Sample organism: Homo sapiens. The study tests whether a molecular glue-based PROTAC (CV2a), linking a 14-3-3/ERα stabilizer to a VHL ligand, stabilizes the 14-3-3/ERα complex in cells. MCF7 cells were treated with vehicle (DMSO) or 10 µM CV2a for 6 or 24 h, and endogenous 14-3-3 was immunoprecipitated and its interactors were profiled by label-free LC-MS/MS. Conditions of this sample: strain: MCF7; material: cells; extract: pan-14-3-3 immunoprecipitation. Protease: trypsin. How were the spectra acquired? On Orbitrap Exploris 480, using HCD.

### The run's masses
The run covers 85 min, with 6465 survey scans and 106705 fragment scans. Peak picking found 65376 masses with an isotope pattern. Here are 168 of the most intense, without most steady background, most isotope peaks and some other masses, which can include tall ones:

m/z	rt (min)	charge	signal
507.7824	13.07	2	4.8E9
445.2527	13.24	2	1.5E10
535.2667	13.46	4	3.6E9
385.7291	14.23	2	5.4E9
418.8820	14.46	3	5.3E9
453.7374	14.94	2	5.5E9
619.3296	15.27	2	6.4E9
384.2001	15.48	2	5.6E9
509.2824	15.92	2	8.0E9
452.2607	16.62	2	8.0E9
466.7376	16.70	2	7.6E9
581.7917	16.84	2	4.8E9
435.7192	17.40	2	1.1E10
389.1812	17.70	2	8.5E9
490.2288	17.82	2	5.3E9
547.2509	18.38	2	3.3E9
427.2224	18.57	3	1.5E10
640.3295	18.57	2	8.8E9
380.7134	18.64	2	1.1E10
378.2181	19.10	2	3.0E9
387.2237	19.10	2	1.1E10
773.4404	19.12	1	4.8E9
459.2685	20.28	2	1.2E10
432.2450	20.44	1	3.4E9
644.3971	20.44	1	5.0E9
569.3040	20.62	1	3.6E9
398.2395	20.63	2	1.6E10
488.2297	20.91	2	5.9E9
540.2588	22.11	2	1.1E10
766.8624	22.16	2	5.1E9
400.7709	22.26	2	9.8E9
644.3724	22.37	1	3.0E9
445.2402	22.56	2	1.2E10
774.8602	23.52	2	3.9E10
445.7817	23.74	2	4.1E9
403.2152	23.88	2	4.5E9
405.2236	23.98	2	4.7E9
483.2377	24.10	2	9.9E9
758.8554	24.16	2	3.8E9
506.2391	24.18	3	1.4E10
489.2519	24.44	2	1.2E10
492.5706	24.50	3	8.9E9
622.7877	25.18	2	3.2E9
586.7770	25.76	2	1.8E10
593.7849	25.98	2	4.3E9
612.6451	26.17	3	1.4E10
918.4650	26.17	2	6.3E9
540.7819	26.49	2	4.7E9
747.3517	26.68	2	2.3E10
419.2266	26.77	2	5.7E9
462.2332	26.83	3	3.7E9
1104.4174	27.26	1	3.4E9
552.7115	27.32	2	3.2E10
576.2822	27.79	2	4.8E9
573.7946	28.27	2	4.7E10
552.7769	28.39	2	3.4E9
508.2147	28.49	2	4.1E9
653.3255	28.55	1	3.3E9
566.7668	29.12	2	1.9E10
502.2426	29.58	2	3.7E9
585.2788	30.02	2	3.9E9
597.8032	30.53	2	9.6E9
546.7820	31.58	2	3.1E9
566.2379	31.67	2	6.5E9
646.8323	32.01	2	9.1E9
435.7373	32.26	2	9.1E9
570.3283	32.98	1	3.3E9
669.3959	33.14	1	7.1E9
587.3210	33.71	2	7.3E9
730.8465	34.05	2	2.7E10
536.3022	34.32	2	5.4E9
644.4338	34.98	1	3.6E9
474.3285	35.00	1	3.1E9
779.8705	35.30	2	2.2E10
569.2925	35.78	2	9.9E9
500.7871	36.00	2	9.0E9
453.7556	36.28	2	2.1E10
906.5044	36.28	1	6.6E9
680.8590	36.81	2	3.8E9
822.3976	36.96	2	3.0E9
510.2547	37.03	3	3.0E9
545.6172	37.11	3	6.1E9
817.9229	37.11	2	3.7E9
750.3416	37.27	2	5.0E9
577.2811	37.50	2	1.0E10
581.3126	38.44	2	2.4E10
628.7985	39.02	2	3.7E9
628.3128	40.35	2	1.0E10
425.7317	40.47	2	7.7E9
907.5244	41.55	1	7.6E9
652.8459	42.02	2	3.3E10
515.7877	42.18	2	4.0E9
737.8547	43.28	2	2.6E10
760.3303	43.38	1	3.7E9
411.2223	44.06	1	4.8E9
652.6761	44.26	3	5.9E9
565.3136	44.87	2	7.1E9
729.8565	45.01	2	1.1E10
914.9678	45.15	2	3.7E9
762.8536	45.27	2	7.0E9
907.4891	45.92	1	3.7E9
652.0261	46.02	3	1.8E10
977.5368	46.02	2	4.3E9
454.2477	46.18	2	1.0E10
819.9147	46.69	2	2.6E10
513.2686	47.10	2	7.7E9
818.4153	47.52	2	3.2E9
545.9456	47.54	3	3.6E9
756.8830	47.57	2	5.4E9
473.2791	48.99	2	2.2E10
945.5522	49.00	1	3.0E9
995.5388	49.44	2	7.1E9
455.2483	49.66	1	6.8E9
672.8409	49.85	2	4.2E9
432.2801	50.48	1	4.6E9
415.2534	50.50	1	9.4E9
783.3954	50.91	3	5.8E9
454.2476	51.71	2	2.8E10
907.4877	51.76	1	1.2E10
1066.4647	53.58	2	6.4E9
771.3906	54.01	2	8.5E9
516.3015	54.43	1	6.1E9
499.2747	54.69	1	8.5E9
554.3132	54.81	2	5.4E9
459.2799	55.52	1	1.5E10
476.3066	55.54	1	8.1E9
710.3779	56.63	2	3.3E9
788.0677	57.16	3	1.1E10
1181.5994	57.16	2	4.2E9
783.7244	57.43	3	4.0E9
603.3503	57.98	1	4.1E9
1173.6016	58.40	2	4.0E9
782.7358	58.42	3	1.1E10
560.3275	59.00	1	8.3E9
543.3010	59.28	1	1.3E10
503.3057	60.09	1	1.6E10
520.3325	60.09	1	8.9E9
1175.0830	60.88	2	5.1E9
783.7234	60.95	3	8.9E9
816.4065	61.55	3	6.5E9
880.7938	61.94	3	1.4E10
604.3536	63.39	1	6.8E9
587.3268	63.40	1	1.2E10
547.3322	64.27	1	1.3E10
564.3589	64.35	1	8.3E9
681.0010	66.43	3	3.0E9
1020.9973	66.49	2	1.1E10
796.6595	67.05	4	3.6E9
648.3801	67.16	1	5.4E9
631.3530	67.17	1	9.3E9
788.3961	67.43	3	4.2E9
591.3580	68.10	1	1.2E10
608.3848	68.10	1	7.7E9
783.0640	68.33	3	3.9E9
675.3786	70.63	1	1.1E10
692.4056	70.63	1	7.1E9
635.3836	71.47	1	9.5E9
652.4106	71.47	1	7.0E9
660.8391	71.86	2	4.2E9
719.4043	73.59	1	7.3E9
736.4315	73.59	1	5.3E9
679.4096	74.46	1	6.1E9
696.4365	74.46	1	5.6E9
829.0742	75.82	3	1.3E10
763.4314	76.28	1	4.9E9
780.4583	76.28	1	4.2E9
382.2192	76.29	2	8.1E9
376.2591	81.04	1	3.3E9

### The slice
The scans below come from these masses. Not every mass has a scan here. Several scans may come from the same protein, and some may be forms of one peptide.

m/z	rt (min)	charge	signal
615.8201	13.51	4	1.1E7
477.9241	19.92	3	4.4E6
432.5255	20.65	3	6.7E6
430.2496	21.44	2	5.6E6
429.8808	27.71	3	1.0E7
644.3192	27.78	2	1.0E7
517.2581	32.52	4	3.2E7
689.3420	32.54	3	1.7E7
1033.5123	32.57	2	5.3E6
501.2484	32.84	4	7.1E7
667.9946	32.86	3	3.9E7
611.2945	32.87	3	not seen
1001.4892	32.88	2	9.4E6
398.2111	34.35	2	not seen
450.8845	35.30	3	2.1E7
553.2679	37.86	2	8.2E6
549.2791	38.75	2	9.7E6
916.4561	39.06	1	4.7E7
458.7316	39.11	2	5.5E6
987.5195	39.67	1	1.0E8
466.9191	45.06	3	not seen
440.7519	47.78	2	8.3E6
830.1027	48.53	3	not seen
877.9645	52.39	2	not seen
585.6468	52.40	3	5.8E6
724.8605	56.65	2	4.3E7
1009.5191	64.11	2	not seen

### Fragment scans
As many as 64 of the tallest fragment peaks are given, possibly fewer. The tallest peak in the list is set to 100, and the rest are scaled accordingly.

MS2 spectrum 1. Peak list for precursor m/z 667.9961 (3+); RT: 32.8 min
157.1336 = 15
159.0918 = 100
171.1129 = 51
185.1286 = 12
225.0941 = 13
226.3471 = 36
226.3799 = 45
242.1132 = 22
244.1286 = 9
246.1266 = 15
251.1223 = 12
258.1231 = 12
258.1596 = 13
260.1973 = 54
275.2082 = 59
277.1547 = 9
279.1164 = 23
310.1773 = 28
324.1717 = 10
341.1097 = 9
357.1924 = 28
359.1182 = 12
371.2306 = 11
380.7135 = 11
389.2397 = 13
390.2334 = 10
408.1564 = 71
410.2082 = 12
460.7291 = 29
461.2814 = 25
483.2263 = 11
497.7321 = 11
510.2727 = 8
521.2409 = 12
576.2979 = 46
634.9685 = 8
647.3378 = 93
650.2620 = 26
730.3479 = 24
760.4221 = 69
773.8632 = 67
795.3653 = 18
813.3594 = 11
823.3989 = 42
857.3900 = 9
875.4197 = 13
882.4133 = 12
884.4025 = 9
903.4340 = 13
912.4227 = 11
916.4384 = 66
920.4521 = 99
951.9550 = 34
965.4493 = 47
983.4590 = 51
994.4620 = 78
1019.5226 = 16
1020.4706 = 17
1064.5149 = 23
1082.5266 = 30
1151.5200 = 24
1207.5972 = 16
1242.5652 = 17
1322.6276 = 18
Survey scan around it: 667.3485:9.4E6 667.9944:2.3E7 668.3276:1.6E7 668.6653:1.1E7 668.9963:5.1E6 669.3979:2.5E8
Peaks accounted for: 157.1336 [int LA-CO], 159.0918 [imm. W], 171.1129 [b2], 185.1286 [int LA], 244.1286 [int DK], 258.1231 [int AW], 275.2082 [y2], 324.1717 [y6(2+)], 357.1924 [b3], 380.7135 [y7(2+)], 390.2334 [y3], 460.7291 [y8(2+)], 483.2263 [b9-H2O(2+)], 576.2979 [y5], 634.9685 [y17(3+)], 647.3378 [y6], 730.3479 [y13(2+)], 760.4221 [y7], 773.8632 [y14(2+)], 823.3989 [y15(2+)], 882.4133 [b8], 903.4340 [y8-NH3], 916.4384 [y16(2+)], 920.4521 [y8], 951.9550 [y17(2+)], 965.4493 [b9-H2O], 983.4590 [b9], 1019.5226 [y9], 1064.5149 [b10-H2O], 1082.5266 [b10], 1207.5972 [y11], 1242.5652 [b11], 1322.6276 [y12]
Sequence: VAWVSHDSTVC[+57.0215]LADADKK - 0.99

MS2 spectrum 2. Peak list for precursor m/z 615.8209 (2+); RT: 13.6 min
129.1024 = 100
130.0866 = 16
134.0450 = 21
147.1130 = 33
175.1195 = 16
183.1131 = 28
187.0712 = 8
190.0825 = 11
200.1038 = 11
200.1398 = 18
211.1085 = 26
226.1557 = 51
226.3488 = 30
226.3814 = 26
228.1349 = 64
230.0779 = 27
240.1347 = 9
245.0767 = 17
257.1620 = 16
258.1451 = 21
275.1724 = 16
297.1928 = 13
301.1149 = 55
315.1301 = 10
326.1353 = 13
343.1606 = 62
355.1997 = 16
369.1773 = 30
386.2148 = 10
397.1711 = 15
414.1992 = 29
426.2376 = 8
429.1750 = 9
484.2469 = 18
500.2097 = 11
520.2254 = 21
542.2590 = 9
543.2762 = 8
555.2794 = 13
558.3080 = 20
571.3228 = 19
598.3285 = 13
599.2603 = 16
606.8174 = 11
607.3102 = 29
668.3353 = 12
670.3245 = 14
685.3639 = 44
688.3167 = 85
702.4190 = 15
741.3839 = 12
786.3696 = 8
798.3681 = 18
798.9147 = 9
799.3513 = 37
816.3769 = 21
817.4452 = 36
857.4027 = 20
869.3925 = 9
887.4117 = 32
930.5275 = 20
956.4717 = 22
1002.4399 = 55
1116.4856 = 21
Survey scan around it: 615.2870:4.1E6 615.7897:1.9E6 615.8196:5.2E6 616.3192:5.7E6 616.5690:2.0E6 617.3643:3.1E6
Peaks accounted for: 129.1024 [y1-H2O], 130.0866 [y1-NH3], 147.1130 [y1], 257.1620 [y2-H2O], 258.1451 [y2-NH3], 275.1724 [y2], 301.1149 [b3], 397.1711 [b4-NH3], 414.1992 [b4], 558.3080 [y10(2+)], 606.8174 [precursor-H2O(2+)], 607.3102 [precursor-NH3(2+)], 702.4190 [y6], 786.3696 [b7], 817.4452 [y7], 857.4027 [b8], 930.5275 [y8], 956.4717 [b9]
Sequence: N[+0.9840]GQIDKEAVQK - 0.99

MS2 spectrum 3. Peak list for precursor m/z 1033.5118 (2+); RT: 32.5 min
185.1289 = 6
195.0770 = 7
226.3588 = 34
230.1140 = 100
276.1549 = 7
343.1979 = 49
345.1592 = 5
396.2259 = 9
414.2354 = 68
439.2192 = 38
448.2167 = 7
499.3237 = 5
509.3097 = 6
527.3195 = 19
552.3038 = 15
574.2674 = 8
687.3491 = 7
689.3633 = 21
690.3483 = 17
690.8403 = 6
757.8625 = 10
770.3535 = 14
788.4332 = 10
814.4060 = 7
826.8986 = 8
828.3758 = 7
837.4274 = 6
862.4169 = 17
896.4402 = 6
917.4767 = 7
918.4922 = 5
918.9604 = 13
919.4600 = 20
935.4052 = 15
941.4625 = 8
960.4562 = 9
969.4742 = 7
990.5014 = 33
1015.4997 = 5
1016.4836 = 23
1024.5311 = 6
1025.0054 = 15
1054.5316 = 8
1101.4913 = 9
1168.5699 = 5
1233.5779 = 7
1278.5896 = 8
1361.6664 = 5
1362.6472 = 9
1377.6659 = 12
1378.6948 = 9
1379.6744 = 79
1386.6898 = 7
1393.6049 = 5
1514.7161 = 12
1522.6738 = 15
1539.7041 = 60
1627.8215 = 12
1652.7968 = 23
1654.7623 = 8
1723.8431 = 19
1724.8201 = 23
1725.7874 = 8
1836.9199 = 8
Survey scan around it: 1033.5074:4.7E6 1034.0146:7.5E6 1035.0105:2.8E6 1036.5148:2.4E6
Peaks accounted for: 185.1289 [int IA], 230.1140 [b2], 276.1549 [y2], 343.1979 [b3], 345.1592 [int AIC[+57.0215]], 396.2259 [b4-H2O], 414.2354 [b4], 439.2192 [y3], 499.3237 [a5], 509.3097 [b5-H2O], 527.3195 [b5], 552.3038 [y4], 687.3491 [b6], 689.3633 [y5], 690.3483 [y11(2+)], 757.8625 [b13(2+)], 770.3535 [y12(2+)], 788.4332 [y6], 814.4060 [b14(2+)], 826.8986 [y13(2+)], 862.4169 [y14(2+)], 917.4767 [y7], 918.9604 [y15(2+)], 919.4600 [y15(2+) 13C], 960.4562 [b16(2+)], 1025.0054 [precursor-NH3(2+)], 1054.5316 [y8], 1168.5699 [y9], 1278.5896 [b11], 1361.6664 [y11-H2O], 1362.6472 [y11-NH3], 1377.6659 [b12], 1379.6744 [y11], 1514.7161 [b13], 1522.6738 [y12-NH3], 1539.7041 [y12], 1627.8215 [b14], 1652.7968 [y13], 1723.8431 [y14], 1836.9199 [y15]
Sequence: TQIAIC[+57.0215]PNNHEVHIYEK - 0.99

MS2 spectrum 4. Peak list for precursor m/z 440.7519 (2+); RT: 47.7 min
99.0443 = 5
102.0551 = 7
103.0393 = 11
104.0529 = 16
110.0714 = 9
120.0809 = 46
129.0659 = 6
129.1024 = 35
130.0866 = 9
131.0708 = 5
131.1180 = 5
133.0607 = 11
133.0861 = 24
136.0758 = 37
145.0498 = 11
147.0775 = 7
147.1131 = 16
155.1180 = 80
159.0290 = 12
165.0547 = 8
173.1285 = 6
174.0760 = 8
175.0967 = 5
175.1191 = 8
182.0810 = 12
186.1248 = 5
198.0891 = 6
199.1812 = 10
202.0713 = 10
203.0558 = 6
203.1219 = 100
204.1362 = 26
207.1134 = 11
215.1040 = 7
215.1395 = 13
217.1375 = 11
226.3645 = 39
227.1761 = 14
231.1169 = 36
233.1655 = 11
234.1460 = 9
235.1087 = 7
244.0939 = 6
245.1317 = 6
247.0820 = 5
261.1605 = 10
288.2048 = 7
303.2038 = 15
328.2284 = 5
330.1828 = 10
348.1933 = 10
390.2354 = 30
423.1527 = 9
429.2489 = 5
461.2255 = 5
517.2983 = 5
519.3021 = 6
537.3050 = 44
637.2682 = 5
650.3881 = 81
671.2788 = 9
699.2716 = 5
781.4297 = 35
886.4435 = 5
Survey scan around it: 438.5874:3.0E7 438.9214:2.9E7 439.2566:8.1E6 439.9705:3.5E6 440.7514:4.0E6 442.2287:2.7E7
Peaks accounted for: 104.0529 [imm. M], 120.0809 [imm. F], 129.1024 [y1-H2O], 130.0866 [y1-NH3], 147.1131 [y1], 186.1248 [y2-H2O], 203.1219 [a2], 204.1362 [y2], 207.1134 [int FS-CO], 217.1375 [int MI-CO], 231.1169 [b2], 233.1655 [int IF-CO], 235.1087 [int FS], 245.1317 [int MI], 261.1605 [int IF], 303.2038 [y3], 330.1828 [int IFS-H2O], 348.1933 [int IFS], 390.2354 [y4], 537.3050 [y5], 650.3881 [y6], 781.4297 [y7]
Sequence: VMIFSVGK - 0.99

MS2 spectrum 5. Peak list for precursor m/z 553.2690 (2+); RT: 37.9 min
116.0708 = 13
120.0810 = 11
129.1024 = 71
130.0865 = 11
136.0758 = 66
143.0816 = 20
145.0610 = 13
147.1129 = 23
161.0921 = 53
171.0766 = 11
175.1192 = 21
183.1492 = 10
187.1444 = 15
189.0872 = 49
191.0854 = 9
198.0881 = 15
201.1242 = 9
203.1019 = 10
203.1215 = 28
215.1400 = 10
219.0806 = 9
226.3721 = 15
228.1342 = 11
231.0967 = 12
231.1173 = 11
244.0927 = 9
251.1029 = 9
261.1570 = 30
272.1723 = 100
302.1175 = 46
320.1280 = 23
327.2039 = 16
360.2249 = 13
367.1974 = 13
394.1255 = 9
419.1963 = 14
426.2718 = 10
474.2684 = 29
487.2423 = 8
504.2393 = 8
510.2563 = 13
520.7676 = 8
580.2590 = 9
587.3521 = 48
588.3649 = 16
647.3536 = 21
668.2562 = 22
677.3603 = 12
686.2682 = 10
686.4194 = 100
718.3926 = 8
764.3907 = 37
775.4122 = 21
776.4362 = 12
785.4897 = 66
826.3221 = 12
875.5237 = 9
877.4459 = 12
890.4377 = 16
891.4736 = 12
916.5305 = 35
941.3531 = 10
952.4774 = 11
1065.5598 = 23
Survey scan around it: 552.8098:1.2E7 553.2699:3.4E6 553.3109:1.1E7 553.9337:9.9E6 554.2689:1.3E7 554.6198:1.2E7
Peaks accounted for: 120.0810 [imm. F], 145.0610 [b2], 175.1192 [y1], 198.0881 [b3-H2O], 272.1723 [y2], 647.3536 [y5], 718.3926 [y6], 775.4122 [y7], 890.4377 [y8]
Sequence: GSADGAFLDPR - 0.99

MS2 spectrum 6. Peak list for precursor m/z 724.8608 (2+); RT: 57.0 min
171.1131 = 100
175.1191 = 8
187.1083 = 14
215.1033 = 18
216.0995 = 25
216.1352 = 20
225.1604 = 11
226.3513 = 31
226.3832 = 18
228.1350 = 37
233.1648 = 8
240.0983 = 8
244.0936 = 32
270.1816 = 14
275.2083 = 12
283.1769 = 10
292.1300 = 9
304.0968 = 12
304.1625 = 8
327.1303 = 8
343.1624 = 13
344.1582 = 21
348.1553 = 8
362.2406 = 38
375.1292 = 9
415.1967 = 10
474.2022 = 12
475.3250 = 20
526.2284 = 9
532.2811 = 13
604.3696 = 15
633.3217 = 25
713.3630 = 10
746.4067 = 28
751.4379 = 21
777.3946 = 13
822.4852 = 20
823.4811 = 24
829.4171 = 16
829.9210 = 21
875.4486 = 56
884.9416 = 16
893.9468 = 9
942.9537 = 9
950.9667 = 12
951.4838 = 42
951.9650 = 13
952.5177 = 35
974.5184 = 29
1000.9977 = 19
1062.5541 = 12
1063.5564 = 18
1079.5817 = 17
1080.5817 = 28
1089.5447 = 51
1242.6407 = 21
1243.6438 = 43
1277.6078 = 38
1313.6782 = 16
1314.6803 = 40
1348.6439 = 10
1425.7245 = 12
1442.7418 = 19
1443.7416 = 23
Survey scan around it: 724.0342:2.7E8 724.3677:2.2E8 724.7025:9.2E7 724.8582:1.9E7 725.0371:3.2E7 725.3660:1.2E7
Peaks accounted for: none made
Sequence: no peptide assigned
A peptide near this m/z would explain some peaks: VAGMDVELTVEER (2+, m/z 724.36): 171.1131 [b2], 175.1191 [y1], 228.1350 [b3], 304.1625 [y2], 474.2022 [b5], 633.3217 [y5], 746.4067 [y6], 875.4486 [y7], 974.5184 [y8], 1089.5447 [y9], 1277.6078 [y11], 1348.6439 [y12]

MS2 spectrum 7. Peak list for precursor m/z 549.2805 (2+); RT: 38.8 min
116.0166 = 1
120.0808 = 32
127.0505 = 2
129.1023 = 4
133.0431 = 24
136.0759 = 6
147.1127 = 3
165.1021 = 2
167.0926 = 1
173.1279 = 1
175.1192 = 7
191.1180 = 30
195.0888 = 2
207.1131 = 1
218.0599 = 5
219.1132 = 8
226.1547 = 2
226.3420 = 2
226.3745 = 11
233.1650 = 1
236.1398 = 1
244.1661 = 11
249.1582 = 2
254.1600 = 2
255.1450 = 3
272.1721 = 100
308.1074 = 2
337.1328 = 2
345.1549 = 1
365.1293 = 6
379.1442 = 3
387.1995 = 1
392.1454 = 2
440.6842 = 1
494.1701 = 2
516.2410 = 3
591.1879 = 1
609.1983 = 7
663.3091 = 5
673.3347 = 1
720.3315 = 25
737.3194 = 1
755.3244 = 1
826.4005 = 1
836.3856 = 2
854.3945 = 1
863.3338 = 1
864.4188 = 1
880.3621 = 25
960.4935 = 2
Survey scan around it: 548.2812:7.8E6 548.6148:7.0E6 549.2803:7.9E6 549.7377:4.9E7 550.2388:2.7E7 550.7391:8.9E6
Peaks accounted for: 129.1023 [y1-H2O], 147.1127 [y1], 167.0926 [a2], 195.0888 [b2], 226.1547 [y2-H2O], 244.1661 [y2], 737.3194 [b6-H2O], 755.3244 [b6], 826.4005 [a7], 836.3856 [b7-H2O], 854.3945 [b7], 960.4935 [y8]
Sequence: HGWTWSVPK - 0.90
Further peaks fit a co-eluting peptide: AFC[+57.0215]GFEDPR (2+, m/z 549.74): 175.1192 [y1], 219.1132 [b2], 272.1721 [y2], 379.1442 [b3], 387.1995 [y3], 516.2410 [y4], 663.3091 [y5], 720.3315 [y6], 880.3621 [y7]

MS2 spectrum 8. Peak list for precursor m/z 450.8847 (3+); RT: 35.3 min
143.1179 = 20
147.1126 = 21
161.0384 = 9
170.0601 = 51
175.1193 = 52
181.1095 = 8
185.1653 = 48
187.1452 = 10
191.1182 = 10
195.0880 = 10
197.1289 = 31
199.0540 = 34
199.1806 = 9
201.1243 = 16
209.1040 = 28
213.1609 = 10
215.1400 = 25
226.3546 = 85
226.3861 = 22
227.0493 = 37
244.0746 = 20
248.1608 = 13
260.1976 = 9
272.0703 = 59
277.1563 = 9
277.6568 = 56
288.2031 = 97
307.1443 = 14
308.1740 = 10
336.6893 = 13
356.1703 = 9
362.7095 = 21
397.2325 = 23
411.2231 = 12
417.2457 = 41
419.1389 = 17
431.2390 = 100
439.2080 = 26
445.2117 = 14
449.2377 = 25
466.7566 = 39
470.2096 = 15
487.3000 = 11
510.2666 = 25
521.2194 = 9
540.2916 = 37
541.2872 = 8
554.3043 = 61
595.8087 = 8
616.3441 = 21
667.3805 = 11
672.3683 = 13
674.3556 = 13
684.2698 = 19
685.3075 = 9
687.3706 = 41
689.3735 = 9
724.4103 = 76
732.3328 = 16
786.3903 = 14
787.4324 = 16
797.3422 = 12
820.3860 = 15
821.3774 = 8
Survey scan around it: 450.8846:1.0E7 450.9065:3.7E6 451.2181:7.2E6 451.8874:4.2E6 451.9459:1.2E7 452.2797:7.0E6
Peaks accounted for: 175.1193 [y1], 181.1095 [int AH-CO], 195.0880 [int HG], 209.1040 [int AH], 244.0746 [a2], 272.0703 [b2], 277.6568 [y4(2+)], 288.2031 [y2], 308.1740 [int HGI], 356.1703 [int FAH], 362.7095 [y6(2+)], 417.2457 [y3], 419.1389 [b3], 431.2390 [y7(2+)], 445.2117 [precursor-NH3(3+)], 466.7566 [y8(2+)], 540.2916 [y9(2+)], 554.3043 [y4], 595.8087 [y10(2+)], 724.4103 [y6], 797.3422 [b7]
Sequence: C[+57.0215]Q[-17.0265]FAHGIHELR - 0.90

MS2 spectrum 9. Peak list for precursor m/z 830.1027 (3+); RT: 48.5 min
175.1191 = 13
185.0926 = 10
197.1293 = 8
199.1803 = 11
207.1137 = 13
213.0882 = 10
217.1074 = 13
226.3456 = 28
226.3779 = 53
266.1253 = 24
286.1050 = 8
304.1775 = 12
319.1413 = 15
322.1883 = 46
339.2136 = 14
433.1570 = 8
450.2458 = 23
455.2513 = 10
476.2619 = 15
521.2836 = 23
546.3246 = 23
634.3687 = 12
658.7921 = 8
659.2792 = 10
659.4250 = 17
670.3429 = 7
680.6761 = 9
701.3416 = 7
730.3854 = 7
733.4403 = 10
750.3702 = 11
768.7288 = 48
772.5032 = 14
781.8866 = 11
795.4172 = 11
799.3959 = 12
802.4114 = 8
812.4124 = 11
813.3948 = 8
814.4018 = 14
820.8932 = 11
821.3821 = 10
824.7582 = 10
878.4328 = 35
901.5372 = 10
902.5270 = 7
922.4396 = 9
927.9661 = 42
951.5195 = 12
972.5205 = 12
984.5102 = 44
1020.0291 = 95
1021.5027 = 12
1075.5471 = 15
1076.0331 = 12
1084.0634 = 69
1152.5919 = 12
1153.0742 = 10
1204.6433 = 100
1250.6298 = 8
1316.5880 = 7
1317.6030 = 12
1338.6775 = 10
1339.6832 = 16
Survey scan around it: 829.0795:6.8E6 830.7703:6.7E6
Peaks accounted for: 175.1191 [y1], 266.1253 [int HQ], 304.1775 [b3-H2O], 322.1883 [b3], 450.2458 [b4], 476.2619 [y8(2+)], 521.2836 [b5], 634.3687 [b6], 733.4403 [b7], 750.3702 [y14(2+)], 768.7288 [y21(3+)], 795.4172 [y7], 814.4018 [y15(2+)], 878.4328 [y16(2+)], 927.9661 [y17(2+)], 951.5195 [y8], 972.5205 [b9-NH3], 984.5102 [y18(2+)], 1020.0291 [y19(2+)], 1075.5471 [b21-NH3(2+)], 1084.0634 [b21(2+)], 1152.5919 [y21(2+)], 1204.6433 [b12]
Sequence: AIHQALVQQGSAFADRPAFASFR - 0.99

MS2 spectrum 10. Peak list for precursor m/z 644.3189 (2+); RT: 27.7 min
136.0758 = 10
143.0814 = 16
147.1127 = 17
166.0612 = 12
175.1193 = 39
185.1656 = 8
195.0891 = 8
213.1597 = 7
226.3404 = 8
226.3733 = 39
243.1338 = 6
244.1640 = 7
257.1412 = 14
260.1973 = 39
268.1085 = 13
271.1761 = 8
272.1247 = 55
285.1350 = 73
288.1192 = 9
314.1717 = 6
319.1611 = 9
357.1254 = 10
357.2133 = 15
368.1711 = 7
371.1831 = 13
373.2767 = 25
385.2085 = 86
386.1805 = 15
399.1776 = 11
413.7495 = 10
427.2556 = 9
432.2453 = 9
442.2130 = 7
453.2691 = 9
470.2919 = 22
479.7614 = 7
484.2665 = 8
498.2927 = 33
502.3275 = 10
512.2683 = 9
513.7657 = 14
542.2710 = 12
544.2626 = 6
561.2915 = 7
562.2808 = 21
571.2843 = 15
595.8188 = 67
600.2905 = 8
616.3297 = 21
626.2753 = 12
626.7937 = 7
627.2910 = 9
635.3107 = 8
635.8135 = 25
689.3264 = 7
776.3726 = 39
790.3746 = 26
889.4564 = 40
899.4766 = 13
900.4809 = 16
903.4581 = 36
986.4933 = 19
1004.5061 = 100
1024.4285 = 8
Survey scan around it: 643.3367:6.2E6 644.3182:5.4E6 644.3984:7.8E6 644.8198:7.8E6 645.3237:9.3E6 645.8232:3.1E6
Peaks accounted for: 175.1193 [y1], 371.1831 [a4], 399.1776 [b4], 484.2665 [a5], 512.2683 [b5], 513.7657 [y9(2+)], 542.2710 [y10(2+)], 635.3107 [precursor-H2O(2+)], 776.3726 [y7], 889.4564 [y8]
Sequence: GFGHLC[+57.0215]AAEVAR - 0.99

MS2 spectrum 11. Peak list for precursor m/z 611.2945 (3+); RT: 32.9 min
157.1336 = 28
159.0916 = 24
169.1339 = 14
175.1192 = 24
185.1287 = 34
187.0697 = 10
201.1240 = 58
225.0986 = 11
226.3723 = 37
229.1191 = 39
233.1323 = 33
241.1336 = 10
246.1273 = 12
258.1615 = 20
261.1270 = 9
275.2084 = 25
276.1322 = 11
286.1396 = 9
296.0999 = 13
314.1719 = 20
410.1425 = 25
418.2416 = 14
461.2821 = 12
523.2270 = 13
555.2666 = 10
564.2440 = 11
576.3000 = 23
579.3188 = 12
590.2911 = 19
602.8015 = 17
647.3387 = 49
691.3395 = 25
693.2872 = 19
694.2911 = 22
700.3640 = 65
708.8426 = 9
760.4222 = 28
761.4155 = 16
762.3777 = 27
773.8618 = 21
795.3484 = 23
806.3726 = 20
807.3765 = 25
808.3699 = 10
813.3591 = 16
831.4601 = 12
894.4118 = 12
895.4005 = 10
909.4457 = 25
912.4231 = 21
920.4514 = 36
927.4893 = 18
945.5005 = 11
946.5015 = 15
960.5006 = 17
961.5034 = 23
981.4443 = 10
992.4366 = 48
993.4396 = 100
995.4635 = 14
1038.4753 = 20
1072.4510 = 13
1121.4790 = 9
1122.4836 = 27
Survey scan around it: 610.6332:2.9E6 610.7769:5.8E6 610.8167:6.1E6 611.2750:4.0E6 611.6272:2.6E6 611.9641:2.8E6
Against scan 1, the neutral mass is about 170.10 Da lighter. Shared peaks include that scan's y2, y5, y6, y7, y8 and y14(2+). Shifted by that mass: that scan's b9 to 813.3591 (b7 here), b10 to 912.4231 (b8 here), b11 to 1072.4510 (b9 here).
Peaks accounted for: 159.0916 [imm. W], 258.1615 [a2], 275.2084 [y2], 576.3000 [y5], 647.3387 [y6], 694.2911 [b6-H2O], 760.4222 [y7], 773.8618 [y14(2+)], 795.3484 [b7-H2O], 813.3591 [b7], 894.4118 [b8-H2O], 912.4231 [b8], 920.4514 [y8], 1072.4510 [b9]
Sequence: WVSHDSTVC[+57.0215]LADADKK - 0.90

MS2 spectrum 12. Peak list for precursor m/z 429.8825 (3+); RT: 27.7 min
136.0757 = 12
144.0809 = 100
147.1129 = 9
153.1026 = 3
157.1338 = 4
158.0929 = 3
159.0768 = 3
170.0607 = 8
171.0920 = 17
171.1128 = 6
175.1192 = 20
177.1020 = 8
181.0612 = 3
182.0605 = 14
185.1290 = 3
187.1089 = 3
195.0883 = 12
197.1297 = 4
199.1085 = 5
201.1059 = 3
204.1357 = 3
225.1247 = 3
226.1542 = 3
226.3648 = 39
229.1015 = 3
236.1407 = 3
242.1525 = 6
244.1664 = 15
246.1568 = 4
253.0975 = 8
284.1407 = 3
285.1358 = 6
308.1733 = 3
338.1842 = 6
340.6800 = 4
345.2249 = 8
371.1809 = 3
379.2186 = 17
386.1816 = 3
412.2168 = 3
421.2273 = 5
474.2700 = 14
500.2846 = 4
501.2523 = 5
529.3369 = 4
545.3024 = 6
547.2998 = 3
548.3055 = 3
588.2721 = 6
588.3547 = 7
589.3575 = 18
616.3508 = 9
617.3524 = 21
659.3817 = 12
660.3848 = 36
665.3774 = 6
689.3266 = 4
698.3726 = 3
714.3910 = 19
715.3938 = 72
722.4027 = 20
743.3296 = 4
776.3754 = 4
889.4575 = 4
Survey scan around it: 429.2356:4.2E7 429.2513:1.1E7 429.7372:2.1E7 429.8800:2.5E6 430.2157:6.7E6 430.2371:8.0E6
Same neutral mass as scan 10, in a different charge state and at about the same time. Recurring here: scan 10's y1, y7 and y8.
Peaks accounted for: 158.0929 [y1-NH3], 175.1192 [y1], 177.1020 [a2], 246.1568 [y2], 345.2249 [y3], 474.2700 [y4], 545.3024 [y5], 743.3296 [b7], 776.3754 [y7], 889.4575 [y8]
Sequence: GFGHLC[+57.0215]AAEVAR - 0.90

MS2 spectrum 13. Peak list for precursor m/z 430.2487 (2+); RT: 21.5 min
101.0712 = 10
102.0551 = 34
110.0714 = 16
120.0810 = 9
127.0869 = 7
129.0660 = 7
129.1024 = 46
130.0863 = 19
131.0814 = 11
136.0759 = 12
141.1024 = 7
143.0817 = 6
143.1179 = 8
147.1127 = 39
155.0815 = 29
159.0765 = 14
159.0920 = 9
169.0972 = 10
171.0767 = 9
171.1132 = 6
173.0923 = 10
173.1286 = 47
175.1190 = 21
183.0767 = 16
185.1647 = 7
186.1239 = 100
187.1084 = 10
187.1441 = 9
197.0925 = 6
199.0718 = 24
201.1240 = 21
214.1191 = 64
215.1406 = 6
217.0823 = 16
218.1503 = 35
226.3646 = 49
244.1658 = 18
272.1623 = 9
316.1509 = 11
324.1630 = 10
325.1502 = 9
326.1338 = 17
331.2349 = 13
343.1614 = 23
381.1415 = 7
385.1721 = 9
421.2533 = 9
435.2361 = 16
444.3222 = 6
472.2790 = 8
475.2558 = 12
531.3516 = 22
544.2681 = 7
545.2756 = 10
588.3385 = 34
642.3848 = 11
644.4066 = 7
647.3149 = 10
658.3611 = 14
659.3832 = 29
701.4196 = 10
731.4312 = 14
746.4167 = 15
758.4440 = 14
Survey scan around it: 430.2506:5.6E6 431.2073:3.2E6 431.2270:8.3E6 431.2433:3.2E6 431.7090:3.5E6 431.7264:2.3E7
Peaks accounted for: 101.0712 [imm. Q], 102.0551 [imm. E], 129.1024 [y1-H2O], 130.0863 [y1-NH3], 131.0814 [a2], 147.1127 [y1], 159.0765 [b2], 201.1240 [y2-NH3], 218.1503 [y2], 244.1658 [a3], 272.1623 [b3], 475.2558 [y4], 588.3385 [y5], 701.4196 [y6], 758.4440 [y7]
Sequence: TGILQEAK - 0.99

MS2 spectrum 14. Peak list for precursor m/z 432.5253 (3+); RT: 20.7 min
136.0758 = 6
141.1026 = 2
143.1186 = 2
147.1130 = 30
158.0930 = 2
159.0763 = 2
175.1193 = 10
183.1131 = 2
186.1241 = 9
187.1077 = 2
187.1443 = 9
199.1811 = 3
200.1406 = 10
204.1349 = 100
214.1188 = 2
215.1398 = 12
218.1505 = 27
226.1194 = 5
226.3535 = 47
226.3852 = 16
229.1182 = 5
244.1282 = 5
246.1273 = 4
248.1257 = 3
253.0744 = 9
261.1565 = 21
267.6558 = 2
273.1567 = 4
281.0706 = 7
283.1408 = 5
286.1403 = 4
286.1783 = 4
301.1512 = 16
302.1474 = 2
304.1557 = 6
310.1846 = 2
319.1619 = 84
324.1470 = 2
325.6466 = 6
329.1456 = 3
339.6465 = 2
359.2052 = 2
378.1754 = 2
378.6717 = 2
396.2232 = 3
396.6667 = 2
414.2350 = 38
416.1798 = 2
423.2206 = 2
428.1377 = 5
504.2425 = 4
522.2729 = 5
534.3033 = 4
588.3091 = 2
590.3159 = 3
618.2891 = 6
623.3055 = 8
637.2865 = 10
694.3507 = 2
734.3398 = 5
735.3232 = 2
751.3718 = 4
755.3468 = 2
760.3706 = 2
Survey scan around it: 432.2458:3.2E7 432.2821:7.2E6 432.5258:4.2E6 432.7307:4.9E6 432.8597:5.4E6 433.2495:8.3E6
Peaks accounted for: 158.0930 [y1-NH3], 175.1193 [y1], 253.0744 [a2], 281.0706 [b2], 339.6465 [b5(2+)], 378.1754 [y6(2+)], 396.6667 [b6(2+)], 416.1798 [y3-NH3], 428.1377 [b3], 504.2425 [y4], 618.2891 [y5], 755.3468 [y6]
Sequence: C[+39.9949]HFIHNAEER - 0.40; alternatively something else - 0.60

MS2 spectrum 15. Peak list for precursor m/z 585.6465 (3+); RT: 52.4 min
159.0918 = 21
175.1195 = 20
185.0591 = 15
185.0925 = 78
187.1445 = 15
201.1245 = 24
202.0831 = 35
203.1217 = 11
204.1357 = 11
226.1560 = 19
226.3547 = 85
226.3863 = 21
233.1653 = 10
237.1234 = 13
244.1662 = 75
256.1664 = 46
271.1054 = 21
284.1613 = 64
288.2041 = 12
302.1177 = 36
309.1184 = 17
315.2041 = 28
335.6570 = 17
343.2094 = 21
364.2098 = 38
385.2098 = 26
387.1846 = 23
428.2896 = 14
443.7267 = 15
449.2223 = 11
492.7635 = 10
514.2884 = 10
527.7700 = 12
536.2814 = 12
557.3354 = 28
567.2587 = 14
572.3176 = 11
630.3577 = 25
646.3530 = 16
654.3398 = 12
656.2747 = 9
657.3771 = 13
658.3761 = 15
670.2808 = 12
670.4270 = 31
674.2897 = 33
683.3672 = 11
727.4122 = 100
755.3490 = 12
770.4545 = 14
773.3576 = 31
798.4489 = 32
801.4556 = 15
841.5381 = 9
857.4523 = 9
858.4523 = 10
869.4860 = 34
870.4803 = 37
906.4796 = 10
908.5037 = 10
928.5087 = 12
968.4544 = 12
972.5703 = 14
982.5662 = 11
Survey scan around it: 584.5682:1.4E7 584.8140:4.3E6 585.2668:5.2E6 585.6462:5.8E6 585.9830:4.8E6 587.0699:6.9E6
Peaks accounted for: 175.1195 [y1], 256.1664 [int LAA], 364.2098 [y7(2+)], 630.3577 [y6], 674.2897 [b8], 727.4122 [y7], 755.3490 [b9-H2O], 773.3576 [b9], 798.4489 [y8], 869.4860 [y9], 982.5662 [y10]
Sequence: C[+57.0215]AATAAAGVLAAPPALSSR - 0.90

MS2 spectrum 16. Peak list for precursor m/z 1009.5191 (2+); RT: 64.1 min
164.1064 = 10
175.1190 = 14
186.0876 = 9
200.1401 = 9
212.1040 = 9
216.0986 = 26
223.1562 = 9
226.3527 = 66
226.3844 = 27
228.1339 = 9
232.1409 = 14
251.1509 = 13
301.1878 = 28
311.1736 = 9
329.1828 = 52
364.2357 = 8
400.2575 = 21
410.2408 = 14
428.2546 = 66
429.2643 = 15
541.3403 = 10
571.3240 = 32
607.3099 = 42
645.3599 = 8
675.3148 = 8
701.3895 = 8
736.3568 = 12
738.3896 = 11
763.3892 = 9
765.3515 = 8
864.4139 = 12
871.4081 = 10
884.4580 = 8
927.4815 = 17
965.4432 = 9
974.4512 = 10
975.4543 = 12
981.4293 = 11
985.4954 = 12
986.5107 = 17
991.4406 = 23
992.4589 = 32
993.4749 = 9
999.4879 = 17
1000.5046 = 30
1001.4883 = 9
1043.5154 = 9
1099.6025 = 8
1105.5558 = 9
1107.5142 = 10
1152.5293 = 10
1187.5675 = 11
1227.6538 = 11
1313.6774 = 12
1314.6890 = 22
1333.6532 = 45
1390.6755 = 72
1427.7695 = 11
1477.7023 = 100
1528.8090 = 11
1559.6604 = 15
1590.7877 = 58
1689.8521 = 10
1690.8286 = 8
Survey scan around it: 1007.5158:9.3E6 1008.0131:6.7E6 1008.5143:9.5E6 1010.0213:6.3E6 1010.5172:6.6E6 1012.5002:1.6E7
Peaks accounted for: 216.0986 [b3], 228.1339 [int GGL], 301.1878 [a4], 311.1736 [b4-H2O], 329.1828 [b4], 400.2575 [a5], 410.2408 [b5-H2O], 428.2546 [b5], 541.3403 [b6], 607.3099 [y5], 736.3568 [y6], 864.4139 [y7], 974.4512 [y8-H2O], 975.4543 [y8-NH3], 992.4589 [y8], 1000.5046 [precursor-H2O(2+)], 1105.5558 [y9], 1333.6532 [y11], 1390.6755 [y12], 1477.7023 [y13], 1590.7877 [y14], 1689.8521 [y15]
Sequence: TGGLVISGPMLQQEPESFK - 0.99

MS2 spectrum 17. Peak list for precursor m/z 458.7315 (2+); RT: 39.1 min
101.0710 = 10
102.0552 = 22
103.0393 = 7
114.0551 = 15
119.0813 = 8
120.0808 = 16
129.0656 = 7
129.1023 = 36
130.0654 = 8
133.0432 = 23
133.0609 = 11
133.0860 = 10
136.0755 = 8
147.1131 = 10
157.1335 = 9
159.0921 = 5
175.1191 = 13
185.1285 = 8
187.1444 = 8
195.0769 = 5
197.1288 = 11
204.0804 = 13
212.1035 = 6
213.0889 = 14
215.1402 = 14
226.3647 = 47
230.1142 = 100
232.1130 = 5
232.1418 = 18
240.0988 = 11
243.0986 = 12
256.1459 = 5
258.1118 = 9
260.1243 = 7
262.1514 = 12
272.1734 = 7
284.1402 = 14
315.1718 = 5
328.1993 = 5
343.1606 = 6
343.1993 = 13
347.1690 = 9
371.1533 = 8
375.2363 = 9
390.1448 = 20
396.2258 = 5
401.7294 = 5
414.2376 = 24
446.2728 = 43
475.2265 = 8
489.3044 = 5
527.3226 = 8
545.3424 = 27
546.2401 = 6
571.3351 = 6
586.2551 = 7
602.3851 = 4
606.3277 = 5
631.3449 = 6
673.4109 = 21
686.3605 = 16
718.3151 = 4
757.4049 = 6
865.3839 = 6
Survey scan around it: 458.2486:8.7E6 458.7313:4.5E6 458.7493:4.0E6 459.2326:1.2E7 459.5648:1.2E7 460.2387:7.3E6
Relative to scan 3, the neutral mass is about 1149.56 Da lighter. Recurring here: scan 3's b2, b3, b4 and b5. Moved by the same mass: that scan's y12 to 390.1448 (y3 here).
Peaks accounted for: 101.0710 [imm. Q], 133.0432 [imm. C(cam)], 133.0609 [y1], 212.1035 [b2-H2O], 213.0889 [b2-NH3], 230.1142 [b2], 343.1993 [b3], 390.1448 [y3], 396.2258 [b4-H2O], 414.2376 [b4], 527.3226 [b5]
Sequence: TQIAIC[+57.0215]PN - 0.95

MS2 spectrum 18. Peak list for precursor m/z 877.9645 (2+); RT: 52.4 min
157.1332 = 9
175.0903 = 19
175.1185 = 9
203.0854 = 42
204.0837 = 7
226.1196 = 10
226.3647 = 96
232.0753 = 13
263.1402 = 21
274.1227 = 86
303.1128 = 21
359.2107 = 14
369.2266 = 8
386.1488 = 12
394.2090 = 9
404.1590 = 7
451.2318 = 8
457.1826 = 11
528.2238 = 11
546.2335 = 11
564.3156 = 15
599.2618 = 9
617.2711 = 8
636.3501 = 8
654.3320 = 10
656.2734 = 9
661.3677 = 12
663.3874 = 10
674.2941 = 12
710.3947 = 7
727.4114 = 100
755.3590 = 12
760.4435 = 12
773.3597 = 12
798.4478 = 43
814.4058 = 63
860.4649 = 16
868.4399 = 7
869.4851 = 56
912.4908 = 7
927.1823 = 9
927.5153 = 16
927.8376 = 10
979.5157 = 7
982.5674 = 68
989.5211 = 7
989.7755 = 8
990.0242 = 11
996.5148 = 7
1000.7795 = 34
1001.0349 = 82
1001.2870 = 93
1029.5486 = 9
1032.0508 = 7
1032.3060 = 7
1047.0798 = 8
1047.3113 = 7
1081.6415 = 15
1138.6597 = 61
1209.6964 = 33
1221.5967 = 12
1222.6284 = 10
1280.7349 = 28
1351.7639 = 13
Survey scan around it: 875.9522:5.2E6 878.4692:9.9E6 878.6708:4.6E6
The same neutral mass as scan 15, in a different charge state and at about the same time. The peaks in common include that scan's b8, b9, y1, y7, y8, y9 and y10.
Peaks accounted for: 175.1185 [y1], 232.0753 [b2], 303.1128 [b3], 386.1488 [b4-H2O], 404.1590 [b4], 457.1826 [b5-H2O], 528.2238 [b6-H2O], 546.2335 [b6], 599.2618 [b7-H2O], 617.2711 [b7], 674.2941 [b8], 727.4114 [y7], 773.3597 [b9], 798.4478 [y8], 868.4399 [b10-H2O], 869.4851 [y9], 982.5674 [y10], 1081.6415 [y11], 1138.6597 [y12], 1209.6964 [y13], 1222.6284 [b14], 1280.7349 [y14], 1351.7639 [y15]
Sequence: C[+57.0215]AATAAAGVLAAPPALSSR - 0.99

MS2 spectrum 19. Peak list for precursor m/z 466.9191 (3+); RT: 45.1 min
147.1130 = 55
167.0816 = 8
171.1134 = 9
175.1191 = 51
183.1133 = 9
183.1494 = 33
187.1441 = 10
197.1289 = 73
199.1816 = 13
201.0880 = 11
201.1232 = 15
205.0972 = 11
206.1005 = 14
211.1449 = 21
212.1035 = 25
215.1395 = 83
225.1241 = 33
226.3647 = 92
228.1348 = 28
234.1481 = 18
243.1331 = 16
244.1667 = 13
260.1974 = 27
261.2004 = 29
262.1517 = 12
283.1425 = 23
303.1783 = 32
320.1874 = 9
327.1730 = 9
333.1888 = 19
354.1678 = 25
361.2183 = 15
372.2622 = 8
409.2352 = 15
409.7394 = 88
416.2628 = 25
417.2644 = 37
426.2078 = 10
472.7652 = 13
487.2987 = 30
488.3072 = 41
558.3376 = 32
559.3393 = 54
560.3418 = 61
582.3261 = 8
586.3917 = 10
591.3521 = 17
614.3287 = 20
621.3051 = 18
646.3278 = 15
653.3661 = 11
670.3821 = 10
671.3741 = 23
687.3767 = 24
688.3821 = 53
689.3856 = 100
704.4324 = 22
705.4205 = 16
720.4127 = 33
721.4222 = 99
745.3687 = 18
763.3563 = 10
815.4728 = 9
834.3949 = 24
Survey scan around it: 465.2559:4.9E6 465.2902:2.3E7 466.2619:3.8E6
Peaks accounted for: 147.1130 [y1], 244.1667 [y2], 372.2622 [y3], 586.3917 [y5]
Sequence: MNFSYGLTIKPK - 0.90

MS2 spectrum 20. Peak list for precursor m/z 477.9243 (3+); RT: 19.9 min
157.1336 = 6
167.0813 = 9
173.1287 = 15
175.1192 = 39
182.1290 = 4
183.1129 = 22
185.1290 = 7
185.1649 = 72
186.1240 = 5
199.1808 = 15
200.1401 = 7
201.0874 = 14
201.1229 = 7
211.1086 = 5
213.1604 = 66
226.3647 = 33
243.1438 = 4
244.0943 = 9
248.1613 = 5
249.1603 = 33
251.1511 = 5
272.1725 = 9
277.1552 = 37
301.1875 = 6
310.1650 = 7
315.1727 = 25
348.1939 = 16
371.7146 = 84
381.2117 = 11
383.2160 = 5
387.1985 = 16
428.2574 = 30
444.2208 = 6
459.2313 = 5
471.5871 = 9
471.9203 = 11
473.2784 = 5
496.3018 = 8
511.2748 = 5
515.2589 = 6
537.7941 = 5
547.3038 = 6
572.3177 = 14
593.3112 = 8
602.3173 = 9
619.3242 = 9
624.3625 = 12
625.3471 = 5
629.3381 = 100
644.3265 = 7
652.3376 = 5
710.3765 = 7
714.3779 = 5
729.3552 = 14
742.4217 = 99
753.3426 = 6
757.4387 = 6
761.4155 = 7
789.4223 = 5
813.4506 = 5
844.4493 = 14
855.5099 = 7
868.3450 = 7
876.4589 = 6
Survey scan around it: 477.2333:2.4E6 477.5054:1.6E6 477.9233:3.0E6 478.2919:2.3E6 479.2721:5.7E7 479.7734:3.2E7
Peaks accounted for: 186.1240 [b2], 243.1438 [b3], 248.1613 [y2], 310.1650 [y5(2+)], 471.9203 [precursor-H2O(3+)], 511.2748 [b11(2+)], 619.3242 [y5], 652.3376 [y13(2+)], 714.3779 [b8], 789.4223 [y7], 813.4506 [b9], 876.4589 [y8]
Sequence: KGGELASAVHAYTK - 0.90

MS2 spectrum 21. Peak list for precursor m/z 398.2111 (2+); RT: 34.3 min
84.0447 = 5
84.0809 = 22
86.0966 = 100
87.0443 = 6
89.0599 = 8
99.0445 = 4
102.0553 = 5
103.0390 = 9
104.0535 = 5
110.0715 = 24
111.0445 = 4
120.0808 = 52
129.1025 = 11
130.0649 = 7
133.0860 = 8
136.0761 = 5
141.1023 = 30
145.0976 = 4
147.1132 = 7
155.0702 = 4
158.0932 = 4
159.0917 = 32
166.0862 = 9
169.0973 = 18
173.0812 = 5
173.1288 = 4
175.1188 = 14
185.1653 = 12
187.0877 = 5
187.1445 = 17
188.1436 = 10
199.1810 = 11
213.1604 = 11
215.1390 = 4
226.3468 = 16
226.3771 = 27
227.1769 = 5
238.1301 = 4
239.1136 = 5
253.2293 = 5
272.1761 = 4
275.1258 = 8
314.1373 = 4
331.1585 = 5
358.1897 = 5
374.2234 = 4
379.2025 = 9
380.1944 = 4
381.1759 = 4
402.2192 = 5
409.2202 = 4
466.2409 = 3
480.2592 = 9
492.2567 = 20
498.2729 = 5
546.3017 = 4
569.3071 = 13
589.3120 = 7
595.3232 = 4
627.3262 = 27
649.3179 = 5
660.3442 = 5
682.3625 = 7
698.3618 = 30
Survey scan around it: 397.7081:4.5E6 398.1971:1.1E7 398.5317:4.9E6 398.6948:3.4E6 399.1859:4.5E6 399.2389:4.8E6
Peaks accounted for: 120.0808 [imm. F], 141.1023 [a2], 158.0932 [y1-NH3], 169.0973 [b2], 175.1188 [y1], 409.2202 [y3], 480.2592 [y4], 627.3262 [y5], 698.3618 [y6]
Sequence: PAFASFR - 0.98

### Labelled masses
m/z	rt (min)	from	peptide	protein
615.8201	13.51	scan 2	N[+0.9840]GQIDKEAVQK	PFKP
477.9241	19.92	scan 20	KGGELASAVHAYTK	TUBGCP3
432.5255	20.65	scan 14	C[+39.9949]HFIHNAEER (only a guess)	ZFP36L1, if the peptide is right
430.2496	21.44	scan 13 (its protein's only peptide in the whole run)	TGILQEAK	SYNPO2 (rests on one peptide)
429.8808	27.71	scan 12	GFGHLC[+57.0215]AAEVAR	STARD13
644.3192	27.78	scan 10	GFGHLC[+57.0215]AAEVAR	STARD13
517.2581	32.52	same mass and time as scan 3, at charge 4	TQIAIC[+57.0215]PNNHEVHIYEK	ARPC1B
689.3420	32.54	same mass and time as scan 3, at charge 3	TQIAIC[+57.0215]PNNHEVHIYEK	ARPC1B
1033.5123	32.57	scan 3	TQIAIC[+57.0215]PNNHEVHIYEK	ARPC1B
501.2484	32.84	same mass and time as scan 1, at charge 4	VAWVSHDSTVC[+57.0215]LADADKK	ARPC1B
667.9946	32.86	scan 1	VAWVSHDSTVC[+57.0215]LADADKK	ARPC1B
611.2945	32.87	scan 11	WVSHDSTVC[+57.0215]LADADKK	ARPC1B
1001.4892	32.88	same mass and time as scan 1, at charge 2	VAWVSHDSTVC[+57.0215]LADADKK	ARPC1B
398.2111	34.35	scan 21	PAFASFR	CYP1B1
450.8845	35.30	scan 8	C[+57.0215]Q[-17.0265]FAHGIHELR	ZFP36L1
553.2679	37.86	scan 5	GSADGAFLDPR	CYP1B1
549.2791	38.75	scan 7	HGWTWSVPK	STARD13
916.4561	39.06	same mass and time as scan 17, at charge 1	TQIAIC[+57.0215]PN	ARPC1B
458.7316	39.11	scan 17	TQIAIC[+57.0215]PN	ARPC1B
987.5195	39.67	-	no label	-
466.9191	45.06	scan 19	MNFSYGLTIKPK	CYP1B1
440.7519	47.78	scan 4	VMIFSVGK	CYP1B1
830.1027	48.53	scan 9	AIHQALVQQGSAFADRPAFASFR	CYP1B1
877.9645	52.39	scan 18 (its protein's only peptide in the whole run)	C[+57.0215]AATAAAGVLAAPPALSSR	ENTREP1 (rests on one peptide)
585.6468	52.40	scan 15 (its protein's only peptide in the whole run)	C[+57.0215]AATAAAGVLAAPPALSSR	ENTREP1 (rests on one peptide)
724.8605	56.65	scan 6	no label	-
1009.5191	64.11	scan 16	TGGLVISGPMLQQEPESFK	STARD13

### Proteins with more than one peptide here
- Scans 1, 3, 11 and 17: 4 peptides of Actin-related protein 2/3 complex subunit 1B (ARPC1B, O15143). These scans cover residues 21-37 and 217-234 of its 372 residues.
- Scans 4, 5, 9, 19 and 21: 5 peptides of Cytochrome P450 1B1 (CYP1B1, Q16678). These scans cover residues 102-124, 184-194, 460-467 and 503-514 of its 543 residues.
- Scans 7, 10, 12 and 16: 3 peptides of StAR-related lipid transfer protein 13 (STARD13, Q9Y3M8). These scans cover residues 281-299, 637-645 and 1085-1096 of its 1113 residues.